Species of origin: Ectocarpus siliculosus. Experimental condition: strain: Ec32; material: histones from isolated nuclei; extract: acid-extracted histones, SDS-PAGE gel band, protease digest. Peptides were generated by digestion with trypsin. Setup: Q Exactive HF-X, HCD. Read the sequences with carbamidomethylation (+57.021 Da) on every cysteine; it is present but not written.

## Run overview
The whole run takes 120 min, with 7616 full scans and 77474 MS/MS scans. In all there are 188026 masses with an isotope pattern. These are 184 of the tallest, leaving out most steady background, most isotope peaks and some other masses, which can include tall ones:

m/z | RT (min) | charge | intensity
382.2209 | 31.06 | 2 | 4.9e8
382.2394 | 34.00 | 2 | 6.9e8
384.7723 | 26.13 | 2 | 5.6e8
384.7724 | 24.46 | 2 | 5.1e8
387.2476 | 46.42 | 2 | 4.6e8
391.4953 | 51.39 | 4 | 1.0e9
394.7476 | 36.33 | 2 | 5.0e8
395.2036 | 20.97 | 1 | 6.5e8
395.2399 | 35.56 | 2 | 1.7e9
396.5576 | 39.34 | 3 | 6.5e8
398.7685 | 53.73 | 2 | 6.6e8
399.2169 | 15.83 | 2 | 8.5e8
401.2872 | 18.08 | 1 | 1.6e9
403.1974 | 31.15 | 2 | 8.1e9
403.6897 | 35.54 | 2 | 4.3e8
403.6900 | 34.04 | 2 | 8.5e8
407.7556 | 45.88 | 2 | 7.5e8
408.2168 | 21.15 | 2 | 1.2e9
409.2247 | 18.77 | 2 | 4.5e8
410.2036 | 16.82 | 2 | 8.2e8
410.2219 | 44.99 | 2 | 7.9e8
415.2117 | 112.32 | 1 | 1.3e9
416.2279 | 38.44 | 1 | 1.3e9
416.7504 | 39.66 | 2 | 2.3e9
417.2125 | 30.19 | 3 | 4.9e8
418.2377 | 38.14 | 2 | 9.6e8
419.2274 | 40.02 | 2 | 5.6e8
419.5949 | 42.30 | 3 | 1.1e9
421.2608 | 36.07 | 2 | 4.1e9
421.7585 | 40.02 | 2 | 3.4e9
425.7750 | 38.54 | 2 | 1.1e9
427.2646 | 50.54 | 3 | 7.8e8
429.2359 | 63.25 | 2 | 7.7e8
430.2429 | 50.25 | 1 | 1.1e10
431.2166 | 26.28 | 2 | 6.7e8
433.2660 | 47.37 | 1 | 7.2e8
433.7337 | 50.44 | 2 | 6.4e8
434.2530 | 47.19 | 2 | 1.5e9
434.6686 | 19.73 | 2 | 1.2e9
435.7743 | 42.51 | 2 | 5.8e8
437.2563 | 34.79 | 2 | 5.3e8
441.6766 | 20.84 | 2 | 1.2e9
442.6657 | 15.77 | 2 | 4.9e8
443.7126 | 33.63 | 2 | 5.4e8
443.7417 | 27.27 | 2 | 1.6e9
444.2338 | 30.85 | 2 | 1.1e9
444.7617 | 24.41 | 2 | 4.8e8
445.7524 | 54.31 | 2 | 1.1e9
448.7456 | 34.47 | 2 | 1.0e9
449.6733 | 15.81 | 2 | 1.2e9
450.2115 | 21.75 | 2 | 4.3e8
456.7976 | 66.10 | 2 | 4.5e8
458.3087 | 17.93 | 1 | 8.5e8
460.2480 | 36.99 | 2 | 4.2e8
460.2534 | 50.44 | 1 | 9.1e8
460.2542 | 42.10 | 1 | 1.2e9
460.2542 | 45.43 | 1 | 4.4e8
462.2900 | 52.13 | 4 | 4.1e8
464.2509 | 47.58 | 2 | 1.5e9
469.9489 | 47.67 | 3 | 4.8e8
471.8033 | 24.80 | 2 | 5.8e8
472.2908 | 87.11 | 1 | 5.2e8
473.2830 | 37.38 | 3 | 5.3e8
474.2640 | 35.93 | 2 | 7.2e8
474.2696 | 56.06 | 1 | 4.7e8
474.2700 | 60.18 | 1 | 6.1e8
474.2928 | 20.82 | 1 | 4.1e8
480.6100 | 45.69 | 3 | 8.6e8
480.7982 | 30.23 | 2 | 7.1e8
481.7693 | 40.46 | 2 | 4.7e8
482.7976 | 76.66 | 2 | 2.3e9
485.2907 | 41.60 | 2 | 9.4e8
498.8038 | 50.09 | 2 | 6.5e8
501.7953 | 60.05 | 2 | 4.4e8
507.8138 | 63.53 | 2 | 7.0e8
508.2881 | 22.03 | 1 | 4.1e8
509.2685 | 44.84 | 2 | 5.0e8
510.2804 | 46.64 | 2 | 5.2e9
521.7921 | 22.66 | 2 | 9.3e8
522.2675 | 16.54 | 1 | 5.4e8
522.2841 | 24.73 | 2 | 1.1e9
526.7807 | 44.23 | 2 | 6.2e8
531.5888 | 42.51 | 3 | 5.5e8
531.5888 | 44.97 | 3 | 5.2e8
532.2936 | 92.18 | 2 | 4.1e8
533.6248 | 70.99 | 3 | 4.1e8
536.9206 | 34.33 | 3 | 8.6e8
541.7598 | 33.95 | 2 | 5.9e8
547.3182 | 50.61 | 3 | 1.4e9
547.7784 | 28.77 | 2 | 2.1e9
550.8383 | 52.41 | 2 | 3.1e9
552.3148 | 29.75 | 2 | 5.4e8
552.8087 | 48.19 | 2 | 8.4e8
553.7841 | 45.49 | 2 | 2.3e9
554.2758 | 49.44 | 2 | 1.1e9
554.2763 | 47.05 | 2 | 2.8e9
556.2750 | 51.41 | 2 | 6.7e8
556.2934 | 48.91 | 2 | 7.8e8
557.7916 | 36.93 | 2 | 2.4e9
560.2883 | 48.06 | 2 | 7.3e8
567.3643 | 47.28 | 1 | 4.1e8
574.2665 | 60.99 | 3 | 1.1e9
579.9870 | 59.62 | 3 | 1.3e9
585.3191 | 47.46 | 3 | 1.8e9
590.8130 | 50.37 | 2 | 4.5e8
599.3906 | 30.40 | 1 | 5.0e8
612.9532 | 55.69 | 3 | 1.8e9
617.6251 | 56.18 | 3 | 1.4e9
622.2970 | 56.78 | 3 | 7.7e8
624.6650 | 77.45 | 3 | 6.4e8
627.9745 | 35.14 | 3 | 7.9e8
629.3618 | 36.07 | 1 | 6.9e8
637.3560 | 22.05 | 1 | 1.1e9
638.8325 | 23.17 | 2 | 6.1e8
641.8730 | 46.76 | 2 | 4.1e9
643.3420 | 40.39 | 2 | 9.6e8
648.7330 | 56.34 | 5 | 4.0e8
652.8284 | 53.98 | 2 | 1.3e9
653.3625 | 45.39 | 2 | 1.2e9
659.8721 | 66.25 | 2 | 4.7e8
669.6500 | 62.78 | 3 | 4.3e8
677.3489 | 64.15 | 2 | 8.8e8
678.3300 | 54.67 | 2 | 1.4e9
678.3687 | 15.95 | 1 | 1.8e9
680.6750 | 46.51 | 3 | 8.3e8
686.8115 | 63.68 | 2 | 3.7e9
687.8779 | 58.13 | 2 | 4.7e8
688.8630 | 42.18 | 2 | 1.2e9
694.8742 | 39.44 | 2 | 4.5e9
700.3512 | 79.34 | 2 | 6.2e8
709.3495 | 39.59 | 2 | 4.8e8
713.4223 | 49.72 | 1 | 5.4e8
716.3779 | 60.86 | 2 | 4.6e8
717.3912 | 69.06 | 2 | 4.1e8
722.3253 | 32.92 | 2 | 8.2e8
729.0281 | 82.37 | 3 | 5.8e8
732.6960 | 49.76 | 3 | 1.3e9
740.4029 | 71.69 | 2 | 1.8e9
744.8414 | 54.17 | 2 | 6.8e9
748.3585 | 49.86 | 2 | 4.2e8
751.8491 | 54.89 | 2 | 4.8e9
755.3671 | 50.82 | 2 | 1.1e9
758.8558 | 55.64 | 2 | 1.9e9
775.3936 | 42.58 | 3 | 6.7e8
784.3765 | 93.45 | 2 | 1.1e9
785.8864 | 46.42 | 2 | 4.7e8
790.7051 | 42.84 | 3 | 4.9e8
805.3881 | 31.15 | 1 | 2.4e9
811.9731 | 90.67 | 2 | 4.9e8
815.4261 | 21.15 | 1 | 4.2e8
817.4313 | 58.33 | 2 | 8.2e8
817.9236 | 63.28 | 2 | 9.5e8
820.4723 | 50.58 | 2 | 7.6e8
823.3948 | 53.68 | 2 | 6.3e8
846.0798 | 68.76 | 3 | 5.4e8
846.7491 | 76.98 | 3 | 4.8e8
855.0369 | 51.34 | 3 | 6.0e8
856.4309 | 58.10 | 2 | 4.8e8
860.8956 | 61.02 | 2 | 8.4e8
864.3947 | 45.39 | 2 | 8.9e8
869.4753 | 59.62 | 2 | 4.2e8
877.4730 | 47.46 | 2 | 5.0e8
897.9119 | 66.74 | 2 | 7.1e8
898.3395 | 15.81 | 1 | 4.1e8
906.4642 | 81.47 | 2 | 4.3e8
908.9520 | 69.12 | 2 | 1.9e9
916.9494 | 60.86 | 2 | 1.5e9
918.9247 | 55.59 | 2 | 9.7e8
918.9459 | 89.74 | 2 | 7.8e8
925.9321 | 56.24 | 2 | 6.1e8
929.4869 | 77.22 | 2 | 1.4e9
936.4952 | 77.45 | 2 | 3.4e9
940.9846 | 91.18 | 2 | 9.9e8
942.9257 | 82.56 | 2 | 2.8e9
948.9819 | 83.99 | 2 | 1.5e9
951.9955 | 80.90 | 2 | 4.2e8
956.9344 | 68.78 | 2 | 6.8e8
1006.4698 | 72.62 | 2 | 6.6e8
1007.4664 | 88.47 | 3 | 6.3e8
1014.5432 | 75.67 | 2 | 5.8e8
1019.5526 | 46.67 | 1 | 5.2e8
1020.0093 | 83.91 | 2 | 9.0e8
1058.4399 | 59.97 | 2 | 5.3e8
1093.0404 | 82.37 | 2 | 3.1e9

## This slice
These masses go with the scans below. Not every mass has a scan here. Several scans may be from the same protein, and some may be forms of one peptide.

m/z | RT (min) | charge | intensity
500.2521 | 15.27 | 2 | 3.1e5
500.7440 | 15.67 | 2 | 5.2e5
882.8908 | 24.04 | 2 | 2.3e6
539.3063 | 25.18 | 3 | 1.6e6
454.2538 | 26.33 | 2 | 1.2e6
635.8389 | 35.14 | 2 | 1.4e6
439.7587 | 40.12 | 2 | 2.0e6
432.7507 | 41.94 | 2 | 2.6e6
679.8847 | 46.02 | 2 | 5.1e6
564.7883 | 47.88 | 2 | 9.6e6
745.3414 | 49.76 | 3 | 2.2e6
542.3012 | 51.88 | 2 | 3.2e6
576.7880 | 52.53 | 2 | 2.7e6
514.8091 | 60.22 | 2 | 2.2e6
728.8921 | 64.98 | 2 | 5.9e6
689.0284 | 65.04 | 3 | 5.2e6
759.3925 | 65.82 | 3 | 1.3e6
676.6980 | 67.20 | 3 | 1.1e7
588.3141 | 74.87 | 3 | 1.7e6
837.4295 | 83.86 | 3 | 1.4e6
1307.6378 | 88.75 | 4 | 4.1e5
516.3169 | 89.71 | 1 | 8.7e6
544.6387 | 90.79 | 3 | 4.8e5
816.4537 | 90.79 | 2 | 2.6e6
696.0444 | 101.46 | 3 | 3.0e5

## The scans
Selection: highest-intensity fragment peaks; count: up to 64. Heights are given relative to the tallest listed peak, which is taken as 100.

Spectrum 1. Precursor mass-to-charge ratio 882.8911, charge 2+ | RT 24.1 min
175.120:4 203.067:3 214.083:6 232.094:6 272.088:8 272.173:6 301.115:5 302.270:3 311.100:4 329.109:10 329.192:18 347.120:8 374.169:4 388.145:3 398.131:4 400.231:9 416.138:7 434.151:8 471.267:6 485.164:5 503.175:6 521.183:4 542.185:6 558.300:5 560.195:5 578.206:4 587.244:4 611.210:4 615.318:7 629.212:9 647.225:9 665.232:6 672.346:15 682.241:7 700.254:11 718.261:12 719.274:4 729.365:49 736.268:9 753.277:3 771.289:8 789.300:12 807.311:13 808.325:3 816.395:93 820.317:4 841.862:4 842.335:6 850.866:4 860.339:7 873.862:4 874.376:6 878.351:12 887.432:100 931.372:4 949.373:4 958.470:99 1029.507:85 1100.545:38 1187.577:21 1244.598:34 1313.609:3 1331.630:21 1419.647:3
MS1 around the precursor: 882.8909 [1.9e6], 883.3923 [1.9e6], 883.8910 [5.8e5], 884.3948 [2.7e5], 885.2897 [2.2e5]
Leading candidate: DSSGSSGSAAAASGGGSAAGPR - 99%
Labelled peaks:
175.120 y1
272.173 y2
329.192 y3
400.231 y4
471.267 y5
558.300 y6
615.318 y7
672.346 y8
729.365 y9
816.395 y10
887.432 y11
958.470 y12
1029.507 y13
1100.545 y14
1187.577 y15
1244.598 y16
1331.630 y17
203.067 b2
347.120 b4
434.151 b5
521.183 b6
578.206 b7
665.232 b8
736.268 b9
807.311 b10
878.351 b11
1313.609 y17-18
272.088 b3-18
329.109 b4-18
416.138 b5-18
503.175 b6-18
560.195 b7-18
647.225 b8-18
718.261 b9-18
789.300 b10-18
860.339 b11-18
931.372 b12-18
874.376 p-17^2
214.083 int. SSG-18
232.094 int. SSG

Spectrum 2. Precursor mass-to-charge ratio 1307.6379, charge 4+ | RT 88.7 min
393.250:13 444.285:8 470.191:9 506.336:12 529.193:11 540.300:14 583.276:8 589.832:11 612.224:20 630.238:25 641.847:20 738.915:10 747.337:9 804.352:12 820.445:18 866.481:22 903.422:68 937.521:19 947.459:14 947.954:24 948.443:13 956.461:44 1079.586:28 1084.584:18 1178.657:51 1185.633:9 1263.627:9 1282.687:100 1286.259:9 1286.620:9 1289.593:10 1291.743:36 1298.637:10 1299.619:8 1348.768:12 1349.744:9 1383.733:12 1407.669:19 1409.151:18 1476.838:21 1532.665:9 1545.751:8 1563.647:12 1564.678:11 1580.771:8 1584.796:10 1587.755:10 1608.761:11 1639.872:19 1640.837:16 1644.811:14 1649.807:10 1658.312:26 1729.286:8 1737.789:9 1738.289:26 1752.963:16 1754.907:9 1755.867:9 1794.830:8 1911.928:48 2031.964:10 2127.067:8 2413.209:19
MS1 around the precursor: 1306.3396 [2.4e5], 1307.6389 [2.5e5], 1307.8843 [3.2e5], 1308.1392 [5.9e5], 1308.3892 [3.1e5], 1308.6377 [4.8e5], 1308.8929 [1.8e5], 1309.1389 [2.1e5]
Leading candidate: no confident match

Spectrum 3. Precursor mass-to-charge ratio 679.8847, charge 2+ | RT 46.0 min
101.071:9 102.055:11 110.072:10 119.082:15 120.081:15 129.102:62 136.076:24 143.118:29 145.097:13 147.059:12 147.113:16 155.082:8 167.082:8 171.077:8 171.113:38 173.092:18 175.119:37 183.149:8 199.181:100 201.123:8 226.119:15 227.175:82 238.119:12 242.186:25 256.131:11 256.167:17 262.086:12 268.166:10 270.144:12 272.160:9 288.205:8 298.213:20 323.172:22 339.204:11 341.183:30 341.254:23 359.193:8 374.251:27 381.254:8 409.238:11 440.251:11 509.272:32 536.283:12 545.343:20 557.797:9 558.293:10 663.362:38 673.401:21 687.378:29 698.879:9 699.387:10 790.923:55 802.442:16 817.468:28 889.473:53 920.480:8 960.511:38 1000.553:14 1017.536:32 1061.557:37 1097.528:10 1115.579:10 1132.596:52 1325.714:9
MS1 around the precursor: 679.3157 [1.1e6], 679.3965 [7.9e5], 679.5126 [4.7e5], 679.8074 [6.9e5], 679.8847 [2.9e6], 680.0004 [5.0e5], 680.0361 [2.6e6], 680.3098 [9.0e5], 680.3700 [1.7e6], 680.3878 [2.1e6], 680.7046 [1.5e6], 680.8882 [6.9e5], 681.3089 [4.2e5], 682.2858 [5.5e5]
Leading candidate: LLATASEQGTVIR - 99%
Labelled peaks:
175.119 y1
288.205 y2
545.343 y5
673.401 y6
802.442 y7
889.473 y8
960.511 y9
1061.557 y10
1132.596 y11
227.175 b2
298.213 b3
1115.579 y11-17
557.797 y11-18^2
558.293 y11-17^2
381.254 b4-18
199.181 a2
101.071 imm. Q
102.055 imm. E
Another precursor seems to contribute: LKVPPSINQFSK, charge 2, m/z 679.40; its peaks: y1 147.113, b2 242.186, b3 341.254, y4 509.272, y8 920.480, y9 1017.536

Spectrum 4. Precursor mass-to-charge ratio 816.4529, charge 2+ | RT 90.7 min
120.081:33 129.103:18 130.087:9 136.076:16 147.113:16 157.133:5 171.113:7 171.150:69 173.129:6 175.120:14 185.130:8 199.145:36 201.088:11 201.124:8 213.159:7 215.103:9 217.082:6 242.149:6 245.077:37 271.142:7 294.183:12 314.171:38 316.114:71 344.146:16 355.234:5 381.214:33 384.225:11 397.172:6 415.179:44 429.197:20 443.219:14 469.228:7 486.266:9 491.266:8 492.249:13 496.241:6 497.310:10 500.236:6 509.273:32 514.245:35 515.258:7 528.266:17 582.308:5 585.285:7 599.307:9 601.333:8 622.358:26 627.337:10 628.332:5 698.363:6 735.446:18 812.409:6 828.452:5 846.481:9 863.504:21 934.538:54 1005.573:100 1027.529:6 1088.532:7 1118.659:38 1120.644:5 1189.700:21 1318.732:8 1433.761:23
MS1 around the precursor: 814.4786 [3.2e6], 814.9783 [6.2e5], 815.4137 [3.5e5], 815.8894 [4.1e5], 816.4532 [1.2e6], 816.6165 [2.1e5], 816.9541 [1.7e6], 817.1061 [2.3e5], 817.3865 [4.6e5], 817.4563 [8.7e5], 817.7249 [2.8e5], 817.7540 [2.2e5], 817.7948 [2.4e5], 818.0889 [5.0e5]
Leading candidate: VVDEAIAAQLLQSFK - 99%
Labelled peaks:
147.113 y1
294.183 y2
381.214 y3
509.273 y4
622.358 y5
735.446 y6
863.504 y7
934.538 y8
1005.573 y9
1118.659 y10
1189.700 y11
1318.732 y12
1433.761 y13
199.145 b2
314.171 b3
443.219 b4
627.337 b6
129.103 y1-18
130.087 y1-17
491.266 y4-18
492.249 y4-17
846.481 y7-17
496.241 b5-18
171.150 a2
157.133 int. AI-28
185.130 int. AI
201.088 int. EA
215.103 int. VD
217.082 int. DE-28
242.149 int. QL
245.077 int. DE
271.142 int. AAQ
316.114 int. DEA
344.146 int. VDE
355.234 int. QLL
384.225 int. IAAQ
429.197 int. DEAI
120.081 imm. F

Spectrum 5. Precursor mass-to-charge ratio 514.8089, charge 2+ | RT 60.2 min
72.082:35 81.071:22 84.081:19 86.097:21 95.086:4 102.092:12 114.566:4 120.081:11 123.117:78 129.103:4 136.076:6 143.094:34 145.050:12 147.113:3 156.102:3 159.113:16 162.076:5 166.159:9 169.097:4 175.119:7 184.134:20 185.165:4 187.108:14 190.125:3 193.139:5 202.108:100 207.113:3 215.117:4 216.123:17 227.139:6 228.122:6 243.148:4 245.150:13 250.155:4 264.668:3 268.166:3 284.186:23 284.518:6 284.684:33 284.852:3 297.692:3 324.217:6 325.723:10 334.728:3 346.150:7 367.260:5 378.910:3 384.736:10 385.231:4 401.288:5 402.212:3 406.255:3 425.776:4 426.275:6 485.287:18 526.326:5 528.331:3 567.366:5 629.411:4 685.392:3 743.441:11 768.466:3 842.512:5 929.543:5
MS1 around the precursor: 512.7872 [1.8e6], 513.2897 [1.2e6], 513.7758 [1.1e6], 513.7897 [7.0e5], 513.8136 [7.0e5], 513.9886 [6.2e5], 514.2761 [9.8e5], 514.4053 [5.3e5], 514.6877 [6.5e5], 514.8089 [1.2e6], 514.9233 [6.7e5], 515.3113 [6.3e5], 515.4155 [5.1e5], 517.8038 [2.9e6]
Leading candidate: VSVNDIIIR - 99%
Labelled peaks:
175.119 y1
401.288 y3
743.441 y6
842.512 y7
929.543 y8
187.108 b2
169.097 b2-18
268.166 b3-18
159.113 a2
72.082 imm. V
86.097 imm. L/I

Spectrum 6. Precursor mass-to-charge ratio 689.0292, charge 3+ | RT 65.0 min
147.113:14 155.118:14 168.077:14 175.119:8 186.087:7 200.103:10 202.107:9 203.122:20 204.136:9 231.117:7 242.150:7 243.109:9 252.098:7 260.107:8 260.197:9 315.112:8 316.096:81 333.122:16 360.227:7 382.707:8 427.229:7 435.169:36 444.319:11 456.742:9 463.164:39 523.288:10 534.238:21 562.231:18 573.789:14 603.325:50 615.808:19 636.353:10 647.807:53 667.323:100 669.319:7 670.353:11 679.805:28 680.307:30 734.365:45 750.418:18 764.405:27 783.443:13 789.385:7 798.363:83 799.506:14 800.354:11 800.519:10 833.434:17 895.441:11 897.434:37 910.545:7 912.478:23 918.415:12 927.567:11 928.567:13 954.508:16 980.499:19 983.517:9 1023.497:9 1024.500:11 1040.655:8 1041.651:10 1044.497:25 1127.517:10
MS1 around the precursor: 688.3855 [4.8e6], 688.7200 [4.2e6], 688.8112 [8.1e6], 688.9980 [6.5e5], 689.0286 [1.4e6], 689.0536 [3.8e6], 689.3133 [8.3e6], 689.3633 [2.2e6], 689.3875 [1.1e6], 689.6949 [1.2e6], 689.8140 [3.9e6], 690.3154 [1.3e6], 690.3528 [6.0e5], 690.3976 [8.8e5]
Leading candidate: VIRGDELEAQGFGGLYGVGK - 90%
Labelled peaks:
147.113 y1
204.136 y2
360.227 y4
523.288 y5
750.418 y8
954.508 y10
670.353 b6
783.443 b7
912.478 b8
456.742 b8^2
983.517 b9
895.441 b8-17
Another precursor seems to contribute: AQLHSVQMQLQNQIALIK, charge 3, m/z 688.39; its peaks: b2 200.103, y2 260.197, y4 444.319, b7 764.405, y7 799.506, y8 927.567, y9 1040.655

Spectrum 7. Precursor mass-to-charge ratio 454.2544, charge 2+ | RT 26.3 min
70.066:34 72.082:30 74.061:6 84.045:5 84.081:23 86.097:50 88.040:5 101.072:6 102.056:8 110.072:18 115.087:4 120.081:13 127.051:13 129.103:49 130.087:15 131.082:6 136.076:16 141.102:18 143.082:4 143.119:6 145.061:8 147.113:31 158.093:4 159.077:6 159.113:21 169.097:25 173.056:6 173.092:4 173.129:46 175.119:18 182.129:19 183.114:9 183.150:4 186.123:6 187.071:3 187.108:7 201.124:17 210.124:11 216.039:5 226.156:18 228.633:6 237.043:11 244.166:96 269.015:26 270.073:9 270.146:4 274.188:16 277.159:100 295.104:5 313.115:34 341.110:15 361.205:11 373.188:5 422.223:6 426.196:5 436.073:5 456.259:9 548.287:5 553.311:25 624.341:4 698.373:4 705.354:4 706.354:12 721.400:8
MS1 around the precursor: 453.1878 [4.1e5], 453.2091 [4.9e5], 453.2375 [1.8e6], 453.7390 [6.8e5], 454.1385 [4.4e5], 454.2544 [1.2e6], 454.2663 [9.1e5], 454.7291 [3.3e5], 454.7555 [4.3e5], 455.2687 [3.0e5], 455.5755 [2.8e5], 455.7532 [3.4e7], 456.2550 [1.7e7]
Leading candidate: SVPAPPPSR - 98%
Labelled peaks:
175.119 y1
456.259 y4
228.633 y4^2
553.311 y5
277.159 y5^2
624.341 y6
721.400 y7
361.205 y7^2
187.108 b2
158.093 y1-17
169.097 b2-18
159.113 a2
70.066 imm. P
72.082 imm. V

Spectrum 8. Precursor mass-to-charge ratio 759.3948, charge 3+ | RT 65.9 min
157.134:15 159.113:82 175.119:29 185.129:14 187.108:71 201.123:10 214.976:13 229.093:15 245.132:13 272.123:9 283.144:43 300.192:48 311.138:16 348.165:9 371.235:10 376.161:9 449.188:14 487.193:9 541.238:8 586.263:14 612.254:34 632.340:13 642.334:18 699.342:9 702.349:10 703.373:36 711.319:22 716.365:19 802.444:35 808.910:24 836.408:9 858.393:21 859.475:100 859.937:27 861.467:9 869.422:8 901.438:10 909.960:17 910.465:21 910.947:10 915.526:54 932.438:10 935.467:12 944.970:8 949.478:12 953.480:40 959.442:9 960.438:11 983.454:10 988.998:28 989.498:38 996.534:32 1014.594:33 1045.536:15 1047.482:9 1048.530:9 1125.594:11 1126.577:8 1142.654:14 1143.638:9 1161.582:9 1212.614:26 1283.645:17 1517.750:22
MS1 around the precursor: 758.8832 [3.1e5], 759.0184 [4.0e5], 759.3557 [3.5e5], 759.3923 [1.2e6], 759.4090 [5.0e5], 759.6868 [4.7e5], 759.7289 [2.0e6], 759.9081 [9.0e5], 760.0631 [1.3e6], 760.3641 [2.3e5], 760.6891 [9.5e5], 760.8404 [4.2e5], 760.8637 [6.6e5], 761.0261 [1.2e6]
Leading candidate: SVLASTTVSFASEHPGQAAFLR - 99%
Labelled peaks:
175.119 y1
859.475 y8
996.534 y9
1125.594 y10
1212.614 y11
1283.645 y12
642.334 y12^2
1517.750 y14
808.910 y15^2
909.960 y17^2
953.480 y18^2
988.998 y19^2
1045.536 y20^2
187.108 b2
300.192 b3
371.235 b4
901.438 y17-17^2
944.970 y18-17^2
159.113 a2
157.134 int. LA-28
185.129 int. LA
201.123 int. TV
910.465 y17^2 M+1
989.498 y19^2 M+1
Another precursor seems to contribute: GGNFQVLVATDVAAR, charge 2, m/z 759.41; its peaks: b3 229.093, b4 376.161, y6 632.340, y7 703.373, y8 802.444, y9 915.526, y10 1014.594, y11 1142.654

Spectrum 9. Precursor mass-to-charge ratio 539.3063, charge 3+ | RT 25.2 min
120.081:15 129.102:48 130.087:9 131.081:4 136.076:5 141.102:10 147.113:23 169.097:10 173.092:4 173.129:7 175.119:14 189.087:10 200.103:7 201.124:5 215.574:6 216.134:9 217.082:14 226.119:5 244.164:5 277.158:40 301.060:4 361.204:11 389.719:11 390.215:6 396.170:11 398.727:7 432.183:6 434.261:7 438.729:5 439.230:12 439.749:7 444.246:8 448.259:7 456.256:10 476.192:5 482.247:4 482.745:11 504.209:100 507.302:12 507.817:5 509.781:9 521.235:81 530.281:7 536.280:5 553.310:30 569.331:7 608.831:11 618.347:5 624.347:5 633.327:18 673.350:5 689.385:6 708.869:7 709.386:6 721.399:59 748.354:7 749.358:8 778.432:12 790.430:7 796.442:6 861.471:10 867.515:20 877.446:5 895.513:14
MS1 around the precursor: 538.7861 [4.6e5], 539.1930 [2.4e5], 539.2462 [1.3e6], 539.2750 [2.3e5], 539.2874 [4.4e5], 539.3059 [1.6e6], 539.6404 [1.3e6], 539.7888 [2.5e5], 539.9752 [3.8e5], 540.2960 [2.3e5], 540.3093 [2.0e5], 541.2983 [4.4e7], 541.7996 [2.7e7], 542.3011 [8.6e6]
Relative to scan 7, the neutral mass is about 708.40 Da heavier. Shared peaks include that scan's y1, y4, y5, y5^2, y6, y7 and y7^2. Moved by the same mass: that scan's b2 to 895.513 (b10 here).
Leading candidate: KRPGAGAASVPAPPPSR - 90%
Labelled peaks:
175.119 y1
456.256 y4
553.310 y5
277.158 y5^2
624.347 y6
721.399 y7
361.204 y7^2
796.442 b9
398.727 b9^2
895.513 b10
448.259 b10^2
439.230 y4-17
536.280 y5-17
608.831 y14-18^2
778.432 b9-18
389.719 b9-18^2
390.215 b9-17^2
439.749 b10-17^2
867.515 a10
200.103 int. AGA
226.119 int. PGA
Another precursor seems to contribute: SEATAAVETAK, charge 2, m/z 539.27; its peaks: y1 147.113, b2 217.082, y6 618.347, y7 689.385, y8 790.430, y9 861.471

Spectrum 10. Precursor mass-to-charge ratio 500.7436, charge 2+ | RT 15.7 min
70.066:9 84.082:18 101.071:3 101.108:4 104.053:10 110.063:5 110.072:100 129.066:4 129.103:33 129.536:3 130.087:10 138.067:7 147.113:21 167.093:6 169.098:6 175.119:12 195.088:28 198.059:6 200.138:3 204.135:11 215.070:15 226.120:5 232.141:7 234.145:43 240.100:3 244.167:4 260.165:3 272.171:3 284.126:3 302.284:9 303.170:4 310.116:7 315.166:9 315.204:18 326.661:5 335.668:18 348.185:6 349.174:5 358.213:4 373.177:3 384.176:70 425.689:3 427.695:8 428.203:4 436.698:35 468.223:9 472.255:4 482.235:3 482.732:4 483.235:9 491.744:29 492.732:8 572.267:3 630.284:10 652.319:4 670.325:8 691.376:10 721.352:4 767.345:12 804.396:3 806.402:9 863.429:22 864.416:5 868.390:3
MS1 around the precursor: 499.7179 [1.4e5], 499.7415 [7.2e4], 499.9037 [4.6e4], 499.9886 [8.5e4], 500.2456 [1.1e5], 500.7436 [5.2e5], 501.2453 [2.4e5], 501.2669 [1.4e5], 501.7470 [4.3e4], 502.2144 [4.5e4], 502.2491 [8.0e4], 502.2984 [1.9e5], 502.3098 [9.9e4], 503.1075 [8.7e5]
Leading candidate: HGDSVRN(+0.98)SK - 99%
Labelled peaks:
147.113 y1
234.145 y2
349.174 y3
691.376 y6
806.402 y7
863.429 y8
195.088 b2
310.116 b3
652.319 b6
326.661 b6^2
767.345 b7
384.176 b7^2
427.695 b8^2
129.103 y1-18
130.087 y1-17
167.093 a2
491.744 p-18^2
84.082 imm. K-17
101.108 imm. K
110.072 imm. H

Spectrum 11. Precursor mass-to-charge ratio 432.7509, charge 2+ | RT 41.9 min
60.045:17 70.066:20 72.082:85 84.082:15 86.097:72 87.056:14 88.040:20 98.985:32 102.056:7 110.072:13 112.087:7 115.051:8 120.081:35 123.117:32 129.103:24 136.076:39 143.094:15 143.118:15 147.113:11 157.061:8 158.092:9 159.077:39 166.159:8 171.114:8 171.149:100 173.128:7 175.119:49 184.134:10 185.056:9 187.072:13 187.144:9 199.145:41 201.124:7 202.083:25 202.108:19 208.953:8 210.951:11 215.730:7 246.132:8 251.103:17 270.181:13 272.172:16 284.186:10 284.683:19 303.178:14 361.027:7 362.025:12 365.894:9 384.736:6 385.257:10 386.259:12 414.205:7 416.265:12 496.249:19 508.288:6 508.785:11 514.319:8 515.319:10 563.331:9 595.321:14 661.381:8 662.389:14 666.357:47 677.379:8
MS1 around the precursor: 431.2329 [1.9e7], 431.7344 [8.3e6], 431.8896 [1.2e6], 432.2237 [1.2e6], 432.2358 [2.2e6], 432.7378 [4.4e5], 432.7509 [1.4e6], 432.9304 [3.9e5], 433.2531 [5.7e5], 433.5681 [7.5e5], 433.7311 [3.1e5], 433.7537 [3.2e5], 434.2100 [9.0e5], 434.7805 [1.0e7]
Leading candidate: VVAVSFSR - 95%
Labelled peaks:
175.119 y1
496.249 y4
595.321 y5
666.357 y6
199.145 b2
270.181 b3
158.092 y1-17
171.149 a2
60.045 imm. S
72.082 imm. V
112.087 imm. R-17
120.081 imm. F

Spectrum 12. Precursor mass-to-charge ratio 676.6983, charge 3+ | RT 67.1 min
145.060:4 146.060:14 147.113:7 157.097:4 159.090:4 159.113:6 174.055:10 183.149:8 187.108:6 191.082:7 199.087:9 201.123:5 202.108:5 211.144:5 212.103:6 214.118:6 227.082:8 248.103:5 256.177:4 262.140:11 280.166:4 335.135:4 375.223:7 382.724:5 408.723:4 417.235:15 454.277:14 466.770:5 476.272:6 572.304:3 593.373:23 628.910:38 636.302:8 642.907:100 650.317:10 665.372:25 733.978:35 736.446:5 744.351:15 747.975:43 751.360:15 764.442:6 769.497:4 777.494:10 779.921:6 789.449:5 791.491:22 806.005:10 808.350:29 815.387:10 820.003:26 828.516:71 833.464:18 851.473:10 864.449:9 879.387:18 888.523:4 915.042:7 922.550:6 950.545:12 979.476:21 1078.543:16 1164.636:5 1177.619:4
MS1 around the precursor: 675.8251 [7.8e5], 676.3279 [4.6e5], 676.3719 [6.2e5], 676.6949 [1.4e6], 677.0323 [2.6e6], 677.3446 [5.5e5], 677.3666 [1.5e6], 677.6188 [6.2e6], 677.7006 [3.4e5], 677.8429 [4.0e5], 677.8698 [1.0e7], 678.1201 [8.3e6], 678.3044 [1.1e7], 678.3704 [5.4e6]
Leading candidate: unassigned

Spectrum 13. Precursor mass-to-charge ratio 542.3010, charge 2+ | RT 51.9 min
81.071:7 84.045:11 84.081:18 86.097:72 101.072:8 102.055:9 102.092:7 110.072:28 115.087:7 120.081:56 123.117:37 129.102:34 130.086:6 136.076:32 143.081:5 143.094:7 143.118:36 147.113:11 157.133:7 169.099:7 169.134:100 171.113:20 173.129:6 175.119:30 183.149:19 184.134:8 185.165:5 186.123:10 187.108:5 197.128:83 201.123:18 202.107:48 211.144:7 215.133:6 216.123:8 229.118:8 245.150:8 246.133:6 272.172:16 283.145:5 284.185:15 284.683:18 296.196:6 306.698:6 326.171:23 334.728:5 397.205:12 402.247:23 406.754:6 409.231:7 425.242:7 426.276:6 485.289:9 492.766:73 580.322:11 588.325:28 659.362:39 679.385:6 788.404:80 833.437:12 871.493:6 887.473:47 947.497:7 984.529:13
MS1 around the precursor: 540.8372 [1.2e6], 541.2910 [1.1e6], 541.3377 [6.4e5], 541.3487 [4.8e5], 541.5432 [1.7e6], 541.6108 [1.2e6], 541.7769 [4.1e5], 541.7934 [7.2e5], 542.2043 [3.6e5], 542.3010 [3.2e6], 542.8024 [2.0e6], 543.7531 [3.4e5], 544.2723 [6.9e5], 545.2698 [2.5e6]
Leading candidate: VPVEAWGAVR - 99%
Labelled peaks:
175.119 y1
402.247 y4
588.325 y5
659.362 y6
788.404 y7
887.473 y8
984.529 y9
492.766 y9^2
197.128 b2
296.196 b3
425.242 b4
169.134 a2
143.118 int. AV-28
171.113 int. AV
201.123 int. VE-28
229.118 int. VE
326.171 int. PVE
84.045 imm. E-18
102.055 imm. E

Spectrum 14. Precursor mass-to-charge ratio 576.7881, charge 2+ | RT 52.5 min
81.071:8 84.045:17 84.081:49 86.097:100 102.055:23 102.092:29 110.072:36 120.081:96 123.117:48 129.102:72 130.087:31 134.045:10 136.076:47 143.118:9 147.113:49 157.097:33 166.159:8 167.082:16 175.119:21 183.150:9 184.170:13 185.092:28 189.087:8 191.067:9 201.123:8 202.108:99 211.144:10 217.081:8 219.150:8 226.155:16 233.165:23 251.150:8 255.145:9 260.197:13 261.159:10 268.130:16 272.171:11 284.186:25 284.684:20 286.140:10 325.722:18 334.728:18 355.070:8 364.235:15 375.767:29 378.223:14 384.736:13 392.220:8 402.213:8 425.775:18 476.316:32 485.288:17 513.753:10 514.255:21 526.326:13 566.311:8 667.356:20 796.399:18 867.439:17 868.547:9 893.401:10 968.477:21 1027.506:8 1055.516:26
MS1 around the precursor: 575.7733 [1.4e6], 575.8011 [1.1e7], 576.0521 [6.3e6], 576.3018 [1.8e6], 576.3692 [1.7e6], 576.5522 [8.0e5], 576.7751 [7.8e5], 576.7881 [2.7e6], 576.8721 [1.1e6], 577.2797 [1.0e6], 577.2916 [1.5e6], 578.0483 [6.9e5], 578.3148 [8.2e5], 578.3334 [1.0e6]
Leading candidate: PSTAETFFPR - 99%
Labelled peaks:
175.119 y1
272.171 y2
566.311 y4
667.356 y5
796.399 y6
867.439 y7
968.477 y8
1055.516 y9
185.092 b2
286.140 b3
255.145 y2-17
402.213 y3-17
167.082 b2-18
268.130 b3-18
157.097 a2
84.045 imm. E-18
102.055 imm. E
120.081 imm. F

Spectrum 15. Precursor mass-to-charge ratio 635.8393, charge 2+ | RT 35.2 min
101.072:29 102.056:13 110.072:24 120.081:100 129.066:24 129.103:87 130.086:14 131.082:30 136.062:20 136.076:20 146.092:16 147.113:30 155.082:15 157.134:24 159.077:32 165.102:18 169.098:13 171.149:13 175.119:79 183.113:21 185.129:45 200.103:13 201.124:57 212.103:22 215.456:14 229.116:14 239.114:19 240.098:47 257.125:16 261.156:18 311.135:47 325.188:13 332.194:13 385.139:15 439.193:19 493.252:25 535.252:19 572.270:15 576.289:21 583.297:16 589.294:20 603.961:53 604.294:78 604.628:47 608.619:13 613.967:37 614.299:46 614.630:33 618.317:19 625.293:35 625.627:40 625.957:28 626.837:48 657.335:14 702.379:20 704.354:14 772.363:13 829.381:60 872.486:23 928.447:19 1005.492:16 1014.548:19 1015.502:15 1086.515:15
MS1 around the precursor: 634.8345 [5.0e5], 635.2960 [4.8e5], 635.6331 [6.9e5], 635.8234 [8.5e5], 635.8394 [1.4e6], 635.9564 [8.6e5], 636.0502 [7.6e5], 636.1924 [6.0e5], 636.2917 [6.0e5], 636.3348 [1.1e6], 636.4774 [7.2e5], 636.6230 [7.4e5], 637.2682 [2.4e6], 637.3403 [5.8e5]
Leading candidate: unassigned

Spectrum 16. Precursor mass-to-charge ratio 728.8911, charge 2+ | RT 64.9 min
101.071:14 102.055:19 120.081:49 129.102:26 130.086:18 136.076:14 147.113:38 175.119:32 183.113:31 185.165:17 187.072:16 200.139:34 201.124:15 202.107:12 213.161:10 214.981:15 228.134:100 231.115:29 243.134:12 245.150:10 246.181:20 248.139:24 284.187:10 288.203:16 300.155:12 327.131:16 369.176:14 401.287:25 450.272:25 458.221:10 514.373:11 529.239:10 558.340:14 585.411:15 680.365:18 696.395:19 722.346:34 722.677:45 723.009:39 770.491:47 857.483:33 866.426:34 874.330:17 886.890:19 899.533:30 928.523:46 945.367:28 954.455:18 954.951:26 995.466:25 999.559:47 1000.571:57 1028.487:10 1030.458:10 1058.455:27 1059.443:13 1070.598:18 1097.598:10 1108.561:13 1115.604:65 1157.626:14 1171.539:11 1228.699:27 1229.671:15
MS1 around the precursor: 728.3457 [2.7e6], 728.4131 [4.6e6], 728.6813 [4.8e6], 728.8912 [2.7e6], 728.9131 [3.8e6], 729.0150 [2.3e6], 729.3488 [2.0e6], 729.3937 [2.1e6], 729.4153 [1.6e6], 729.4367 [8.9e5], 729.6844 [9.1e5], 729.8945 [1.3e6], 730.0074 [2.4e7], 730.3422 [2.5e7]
Leading candidate: ADLSAAAEGIQLAAR - 99%
Labelled peaks:
175.119 y1
558.340 y5
857.483 y8
928.523 y9
999.559 y10
1070.598 y11
1157.626 y12
187.072 b2
300.155 b3
458.221 b5
369.176 b4-18
101.071 imm. Q
102.055 imm. E
1000.571 y10 M+1
Another precursor seems to contribute: GAVLDTEGQAIILR, charge 2, m/z 728.41; its peaks: b3 228.134, y2 288.203, y3 401.287, y4 514.373, y5 585.411, y7 770.491, y8 899.533, y10 1115.604, y11 1228.699

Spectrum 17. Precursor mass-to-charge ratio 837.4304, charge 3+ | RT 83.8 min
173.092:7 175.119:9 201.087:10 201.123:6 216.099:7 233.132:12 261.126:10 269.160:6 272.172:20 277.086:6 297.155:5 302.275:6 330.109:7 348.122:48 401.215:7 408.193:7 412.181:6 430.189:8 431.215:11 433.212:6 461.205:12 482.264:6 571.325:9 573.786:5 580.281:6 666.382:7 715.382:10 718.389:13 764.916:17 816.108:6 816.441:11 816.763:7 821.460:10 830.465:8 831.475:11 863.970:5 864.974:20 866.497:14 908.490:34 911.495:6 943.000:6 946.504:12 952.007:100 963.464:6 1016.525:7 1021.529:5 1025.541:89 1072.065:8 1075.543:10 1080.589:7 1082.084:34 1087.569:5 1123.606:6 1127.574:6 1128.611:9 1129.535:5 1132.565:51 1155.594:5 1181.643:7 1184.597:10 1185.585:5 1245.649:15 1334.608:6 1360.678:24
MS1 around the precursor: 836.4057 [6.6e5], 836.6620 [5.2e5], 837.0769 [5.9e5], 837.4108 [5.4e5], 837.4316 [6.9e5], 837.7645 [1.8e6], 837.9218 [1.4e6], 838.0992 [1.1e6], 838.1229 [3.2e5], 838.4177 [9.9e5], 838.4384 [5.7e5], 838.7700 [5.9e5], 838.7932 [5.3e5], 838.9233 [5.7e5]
Leading candidate: AEM(+15.99)LFSSSLVALVGSGDRPAFSPR - 99%
Labelled peaks:
175.119 y1
272.172 y2
830.465 y7
573.786 y11^2
715.382 y14^2
764.916 y15^2
821.460 y16^2
864.974 y17^2
908.490 y18^2
952.007 y19^2
1025.541 y20^2
1082.084 y21^2
1155.594 y22^2
201.087 b2
348.122 b3
461.205 b4
1129.535 y11-17
943.000 y19-18^2
1123.606 y22-64^2
330.109 b3-18
173.092 a2
433.212 a4
201.123 int. SL
233.132 int. M(+15.99)L-28
261.126 int. M(+15.99)L
277.086 int. EM(+15.99)
408.193 int. M(+15.99)LF
Another precursor seems to contribute: VGAIRDALDSEGFTDVSILAYTAK, charge 3, m/z 838.10; its peaks: y4 482.264, y6 666.382, y8 866.497, b9 911.495, y10 1080.589, b11 1127.574, y11 1181.643, b12 1184.597

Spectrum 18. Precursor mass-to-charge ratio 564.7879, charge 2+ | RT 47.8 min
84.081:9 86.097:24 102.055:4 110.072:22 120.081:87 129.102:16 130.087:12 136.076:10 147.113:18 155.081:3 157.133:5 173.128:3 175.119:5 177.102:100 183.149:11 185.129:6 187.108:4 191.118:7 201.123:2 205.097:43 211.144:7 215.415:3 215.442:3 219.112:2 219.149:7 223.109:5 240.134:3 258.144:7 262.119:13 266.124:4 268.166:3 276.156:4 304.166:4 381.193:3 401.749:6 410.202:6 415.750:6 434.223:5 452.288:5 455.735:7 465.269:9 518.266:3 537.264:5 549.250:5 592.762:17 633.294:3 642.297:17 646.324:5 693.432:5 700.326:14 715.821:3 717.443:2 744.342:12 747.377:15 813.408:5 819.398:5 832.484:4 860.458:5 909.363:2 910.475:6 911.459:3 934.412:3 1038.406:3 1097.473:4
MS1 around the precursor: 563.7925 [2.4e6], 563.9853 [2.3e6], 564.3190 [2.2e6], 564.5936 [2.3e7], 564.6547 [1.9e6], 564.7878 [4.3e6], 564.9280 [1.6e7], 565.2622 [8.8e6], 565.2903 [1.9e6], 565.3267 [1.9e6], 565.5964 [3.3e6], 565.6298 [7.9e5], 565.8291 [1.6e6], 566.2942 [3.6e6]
Leading candidate: AFPLYSSTSR - 85%
Labelled peaks:
175.119 y1
537.264 y5
700.326 y6
813.408 y7
455.735 y8^2
219.112 b2
191.118 a2
86.097 imm. L/I
120.081 imm. F
136.076 imm. Y
Another precursor seems to contribute: GFGFVSYDNRDSAEK, charge 3, m/z 564.59; its peaks: y1 147.113, b2 205.097, b3 262.119, y2 276.156, y4 434.223, y5 549.250, y7 819.398

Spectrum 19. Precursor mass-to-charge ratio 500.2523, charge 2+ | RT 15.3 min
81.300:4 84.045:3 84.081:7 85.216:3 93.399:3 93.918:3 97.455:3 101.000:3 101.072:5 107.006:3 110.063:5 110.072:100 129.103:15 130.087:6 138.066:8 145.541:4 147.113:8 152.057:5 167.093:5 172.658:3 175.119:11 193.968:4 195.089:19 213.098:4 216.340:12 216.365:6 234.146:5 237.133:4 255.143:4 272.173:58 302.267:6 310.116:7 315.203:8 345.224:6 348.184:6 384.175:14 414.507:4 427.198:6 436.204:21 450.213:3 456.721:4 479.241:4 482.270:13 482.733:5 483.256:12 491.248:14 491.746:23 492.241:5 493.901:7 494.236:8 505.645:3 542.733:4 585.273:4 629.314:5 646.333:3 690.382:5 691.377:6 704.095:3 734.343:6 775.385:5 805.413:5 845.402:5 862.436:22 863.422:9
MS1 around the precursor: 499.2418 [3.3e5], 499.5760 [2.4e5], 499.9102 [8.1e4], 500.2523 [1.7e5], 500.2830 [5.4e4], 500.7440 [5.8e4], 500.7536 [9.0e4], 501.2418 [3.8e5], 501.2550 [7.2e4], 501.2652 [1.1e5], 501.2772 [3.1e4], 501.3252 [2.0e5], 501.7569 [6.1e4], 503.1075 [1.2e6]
Against scan 10, the neutral mass is about 0.98 Da lighter. Shared peaks include that scan's b2, b3, y1 and y2. Shifted by that mass, divided by the ion's charge: scan 10's b8^2 to 427.198, y3 to 348.184, y6 to 690.382, y7 to 805.413, y8 to 862.436.
Leading candidate: HGDSVRNSK - 99%
Labelled peaks:
147.113 y1
234.146 y2
348.184 y3
690.382 y6
805.413 y7
862.436 y8
195.089 b2
310.116 b3
427.198 b8^2
129.103 y1-18
130.087 y1-17
845.402 y8-17
167.093 a2
491.248 p-18^2
491.746 p-17^2
84.081 imm. K-17
110.072 imm. H

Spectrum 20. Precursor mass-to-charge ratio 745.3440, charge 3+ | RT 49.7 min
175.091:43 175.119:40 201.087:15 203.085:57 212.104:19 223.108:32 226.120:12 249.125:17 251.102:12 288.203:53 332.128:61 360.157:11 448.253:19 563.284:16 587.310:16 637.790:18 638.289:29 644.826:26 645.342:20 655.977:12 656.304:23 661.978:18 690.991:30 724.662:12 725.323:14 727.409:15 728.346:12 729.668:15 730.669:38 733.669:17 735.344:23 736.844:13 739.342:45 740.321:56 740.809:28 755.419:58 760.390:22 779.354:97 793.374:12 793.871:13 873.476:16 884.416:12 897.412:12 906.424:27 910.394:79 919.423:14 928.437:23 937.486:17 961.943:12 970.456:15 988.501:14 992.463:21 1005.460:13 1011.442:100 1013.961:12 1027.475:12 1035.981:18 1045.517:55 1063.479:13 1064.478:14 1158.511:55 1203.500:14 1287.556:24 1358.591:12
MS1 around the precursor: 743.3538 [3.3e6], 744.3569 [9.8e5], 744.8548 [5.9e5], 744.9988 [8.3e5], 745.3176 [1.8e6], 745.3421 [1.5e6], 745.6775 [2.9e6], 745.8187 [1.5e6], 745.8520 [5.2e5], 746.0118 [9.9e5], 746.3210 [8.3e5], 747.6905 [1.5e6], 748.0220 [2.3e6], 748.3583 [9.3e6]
Leading candidate: no confident match
A peptide near this m/z would explain some peaks: MAEFTMSEDTATR, charge 2, m/z 745.32; its peaks: y1 175.119, b2 203.085, b3 332.128, y4 448.253, y7 779.354, y8 910.394, y9 1011.442, y10 1158.511, y11 1287.556, y12 1358.591

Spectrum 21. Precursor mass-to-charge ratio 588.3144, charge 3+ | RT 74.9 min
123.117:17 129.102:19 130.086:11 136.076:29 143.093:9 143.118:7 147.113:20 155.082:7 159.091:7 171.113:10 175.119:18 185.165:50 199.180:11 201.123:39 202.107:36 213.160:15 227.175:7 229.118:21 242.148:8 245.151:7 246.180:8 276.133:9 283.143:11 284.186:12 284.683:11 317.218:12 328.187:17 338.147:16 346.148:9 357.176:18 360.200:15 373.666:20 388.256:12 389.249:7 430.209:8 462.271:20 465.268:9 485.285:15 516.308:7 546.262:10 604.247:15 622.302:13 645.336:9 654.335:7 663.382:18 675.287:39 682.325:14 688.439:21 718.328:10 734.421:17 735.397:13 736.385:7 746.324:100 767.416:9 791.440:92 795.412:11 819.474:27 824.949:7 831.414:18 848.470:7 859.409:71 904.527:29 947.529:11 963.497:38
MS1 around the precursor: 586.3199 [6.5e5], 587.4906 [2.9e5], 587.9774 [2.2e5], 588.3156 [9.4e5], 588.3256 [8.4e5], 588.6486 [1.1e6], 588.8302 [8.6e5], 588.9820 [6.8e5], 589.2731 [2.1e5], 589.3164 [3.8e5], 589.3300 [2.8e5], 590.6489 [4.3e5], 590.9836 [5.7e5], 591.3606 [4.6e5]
Leading candidate: RDM(+15.99)GGAAAILGAFQAAVK - 99%
Labelled peaks:
147.113 y1
246.180 y2
317.218 y3
388.256 y4
516.308 y5
663.382 y6
734.421 y7
791.440 y8
904.527 y9
604.247 b6
675.287 b7
338.147 b7^2
746.324 b8
373.666 b8^2
859.409 b9
430.209 b9^2
129.102 y1-18
130.086 y1-17
795.412 y17-17^2
682.325 b8-64
718.328 a8
831.414 a9
143.118 int. LG-28
171.113 int. LG
199.180 int. IL-28
227.175 int. IL
242.148 int. LGA
276.133 int. FQ
Another precursor seems to contribute: DLQMVSITLR, charge 2, m/z 588.33; its peaks: y1 175.119, b2 229.118, b3 357.176, y3 389.249, y6 688.439, y7 819.474, y8 947.529

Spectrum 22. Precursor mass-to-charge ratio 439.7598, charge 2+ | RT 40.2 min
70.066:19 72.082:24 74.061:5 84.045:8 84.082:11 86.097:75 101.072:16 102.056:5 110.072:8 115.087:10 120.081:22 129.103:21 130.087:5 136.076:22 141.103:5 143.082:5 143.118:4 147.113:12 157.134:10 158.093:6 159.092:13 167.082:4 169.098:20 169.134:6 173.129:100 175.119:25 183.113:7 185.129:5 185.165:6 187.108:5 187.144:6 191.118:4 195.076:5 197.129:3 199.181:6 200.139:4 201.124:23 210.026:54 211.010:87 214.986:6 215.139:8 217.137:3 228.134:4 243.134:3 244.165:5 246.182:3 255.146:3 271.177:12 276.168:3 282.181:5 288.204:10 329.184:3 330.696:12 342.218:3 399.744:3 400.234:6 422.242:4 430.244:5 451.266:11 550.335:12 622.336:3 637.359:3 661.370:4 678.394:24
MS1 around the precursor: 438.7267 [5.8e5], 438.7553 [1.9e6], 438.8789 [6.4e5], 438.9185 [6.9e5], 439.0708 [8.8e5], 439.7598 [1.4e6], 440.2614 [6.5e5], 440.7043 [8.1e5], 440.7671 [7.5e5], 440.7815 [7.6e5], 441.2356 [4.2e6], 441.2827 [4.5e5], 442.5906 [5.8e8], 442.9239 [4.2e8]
Leading candidate: TVQVYLR - 99%
Labelled peaks:
175.119 y1
288.204 y2
451.266 y3
550.335 y4
678.394 y5
201.124 b2
329.184 b3
158.093 y1-17
271.177 y2-17
661.370 y5-17
183.113 b2-18
74.061 a1
173.129 a2
200.139 int. VQ-28
228.134 int. VQ
72.082 imm. V
84.045 imm. Q-17
86.097 imm. L/I
101.072 imm. Q
136.076 imm. Y

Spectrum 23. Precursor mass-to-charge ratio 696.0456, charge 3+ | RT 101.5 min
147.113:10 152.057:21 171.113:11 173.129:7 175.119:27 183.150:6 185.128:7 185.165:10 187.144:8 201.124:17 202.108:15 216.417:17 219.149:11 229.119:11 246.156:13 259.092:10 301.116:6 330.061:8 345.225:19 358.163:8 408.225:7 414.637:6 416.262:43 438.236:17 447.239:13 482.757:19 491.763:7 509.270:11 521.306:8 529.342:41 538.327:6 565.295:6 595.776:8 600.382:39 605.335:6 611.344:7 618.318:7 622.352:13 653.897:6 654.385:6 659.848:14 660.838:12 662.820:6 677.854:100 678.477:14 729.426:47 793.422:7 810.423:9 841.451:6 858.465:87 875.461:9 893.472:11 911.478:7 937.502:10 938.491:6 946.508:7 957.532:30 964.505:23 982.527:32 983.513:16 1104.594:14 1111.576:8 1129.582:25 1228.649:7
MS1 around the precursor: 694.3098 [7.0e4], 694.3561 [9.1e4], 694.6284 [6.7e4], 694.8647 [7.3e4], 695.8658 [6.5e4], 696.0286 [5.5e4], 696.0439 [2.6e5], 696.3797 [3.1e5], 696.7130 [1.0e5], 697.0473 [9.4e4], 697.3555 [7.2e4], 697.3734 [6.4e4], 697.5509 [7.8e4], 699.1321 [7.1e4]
Leading candidate: TPPNVLSTTAFVEEALAVAR - 99%
Labelled peaks:
175.119 y1
246.156 y2
345.225 y3
416.262 y4
529.342 y5
600.382 y6
729.426 y7
858.465 y8
957.532 y9
1104.594 y10
509.270 b5
622.352 b6
810.423 b8
911.478 b9
982.527 b10
1129.582 b11
1228.649 b12
841.451 y8-17
605.335 b6-17
793.422 b8-17
893.472 b9-18
964.505 b10-18
1111.576 b11-18
171.113 a2
173.129 int. LS-28
185.128 int. AL
201.124 int. LS
229.119 int. VE
259.092 int. EE
408.225 int. PPNV
521.306 int. PPNVL

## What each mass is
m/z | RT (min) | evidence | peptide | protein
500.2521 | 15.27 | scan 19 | HGDSVRNSK | KRT1 of Homo sapiens (or a close relative), a contaminant
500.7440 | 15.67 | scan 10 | HGDSVRN(+0.98)SK | KRT1 of Homo sapiens (or a close relative), a contaminant
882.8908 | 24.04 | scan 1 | DSSGSSGSAAAASGGGSAAGPR | Cytosol aminopeptidase domain-containing protein (D8LBR4)
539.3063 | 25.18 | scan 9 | KRPGAGAASVPAPPPSR | Cytosol aminopeptidase domain-containing protein (D8LBR4)
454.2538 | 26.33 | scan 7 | SVPAPPPSR | Cytosol aminopeptidase domain-containing protein (D8LBR4)
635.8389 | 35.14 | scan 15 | not assigned | -
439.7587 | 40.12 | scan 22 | TVQVYLR | Cytosol aminopeptidase domain-containing protein (D8LBR4)
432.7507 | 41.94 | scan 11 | VVAVSFSR | Atg18
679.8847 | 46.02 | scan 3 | LLATASEQGTVIR | Atg18
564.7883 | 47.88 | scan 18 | AFPLYSSTSR | Cytosol aminopeptidase domain-containing protein (D8LBR4)
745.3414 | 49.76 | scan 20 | not assigned | -
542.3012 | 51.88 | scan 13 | VPVEAWGAVR | Cytosol aminopeptidase domain-containing protein (D8LBR4)
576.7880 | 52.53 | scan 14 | PSTAETFFPR | Cytosol aminopeptidase domain-containing protein (D8LBR4)
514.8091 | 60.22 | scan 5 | VSVNDIIIR | Dihydrolipoamide S-acetyltransferase (D7FM36)
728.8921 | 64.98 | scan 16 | ADLSAAAEGIQLAAR | Cytosol aminopeptidase domain-containing protein (D8LBR4)
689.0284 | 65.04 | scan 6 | VIRGDELEAQGFGGLYGVGK | Cytosol aminopeptidase domain-containing protein (D8LBR4)
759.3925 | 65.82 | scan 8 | SVLASTTVSFASEHPGQAAFLR | Cytosol aminopeptidase domain-containing protein (D8LBR4)
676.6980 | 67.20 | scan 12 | not assigned | -
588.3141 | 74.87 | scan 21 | RDM(+15.99)GGAAAILGAFQAAVK | Cytosol aminopeptidase domain-containing protein (D8LBR4)
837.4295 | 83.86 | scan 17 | AEM(+15.99)LFSSSLVALVGSGDRPAFSPR | Atg18
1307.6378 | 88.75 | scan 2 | not assigned | -
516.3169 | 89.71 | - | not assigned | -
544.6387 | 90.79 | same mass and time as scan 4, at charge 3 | VVDEAIAAQLLQSFK | Dihydrolipoamide S-acetyltransferase (D7FM36)
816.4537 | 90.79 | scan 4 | VVDEAIAAQLLQSFK | Dihydrolipoamide S-acetyltransferase (D7FM36)
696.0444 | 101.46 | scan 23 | TPPNVLSTTAFVEEALAVAR | Cytosol aminopeptidase domain-containing protein (D8LBR4)

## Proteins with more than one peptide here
- Scans 1, 6, 7, 8, 9, 13, 14, 16, 18, 21, 22 and 23: 12 peptides of Cytosol aminopeptidase domain-containing protein (Esi_0000_0602, D8LBR4). These scans cover residues 25-46, 59-90, 148-206, 210-229, 240-259 and 335-352 of its 572 residues.
- Scans 3, 11 and 17: 3 peptides of Autophagy-related protein 18 (Atg18, D7G577). These scans cover residues 53-76, 189-196 and 200-212 of its 472 residues.
- Scans 4 and 5: 2 peptides of Dihydrolipoamide S-acetyltransferase (Esi_0163_0048, D7FM36). These scans cover residues 1088-1096 and 1237-1251 of its 1262 residues.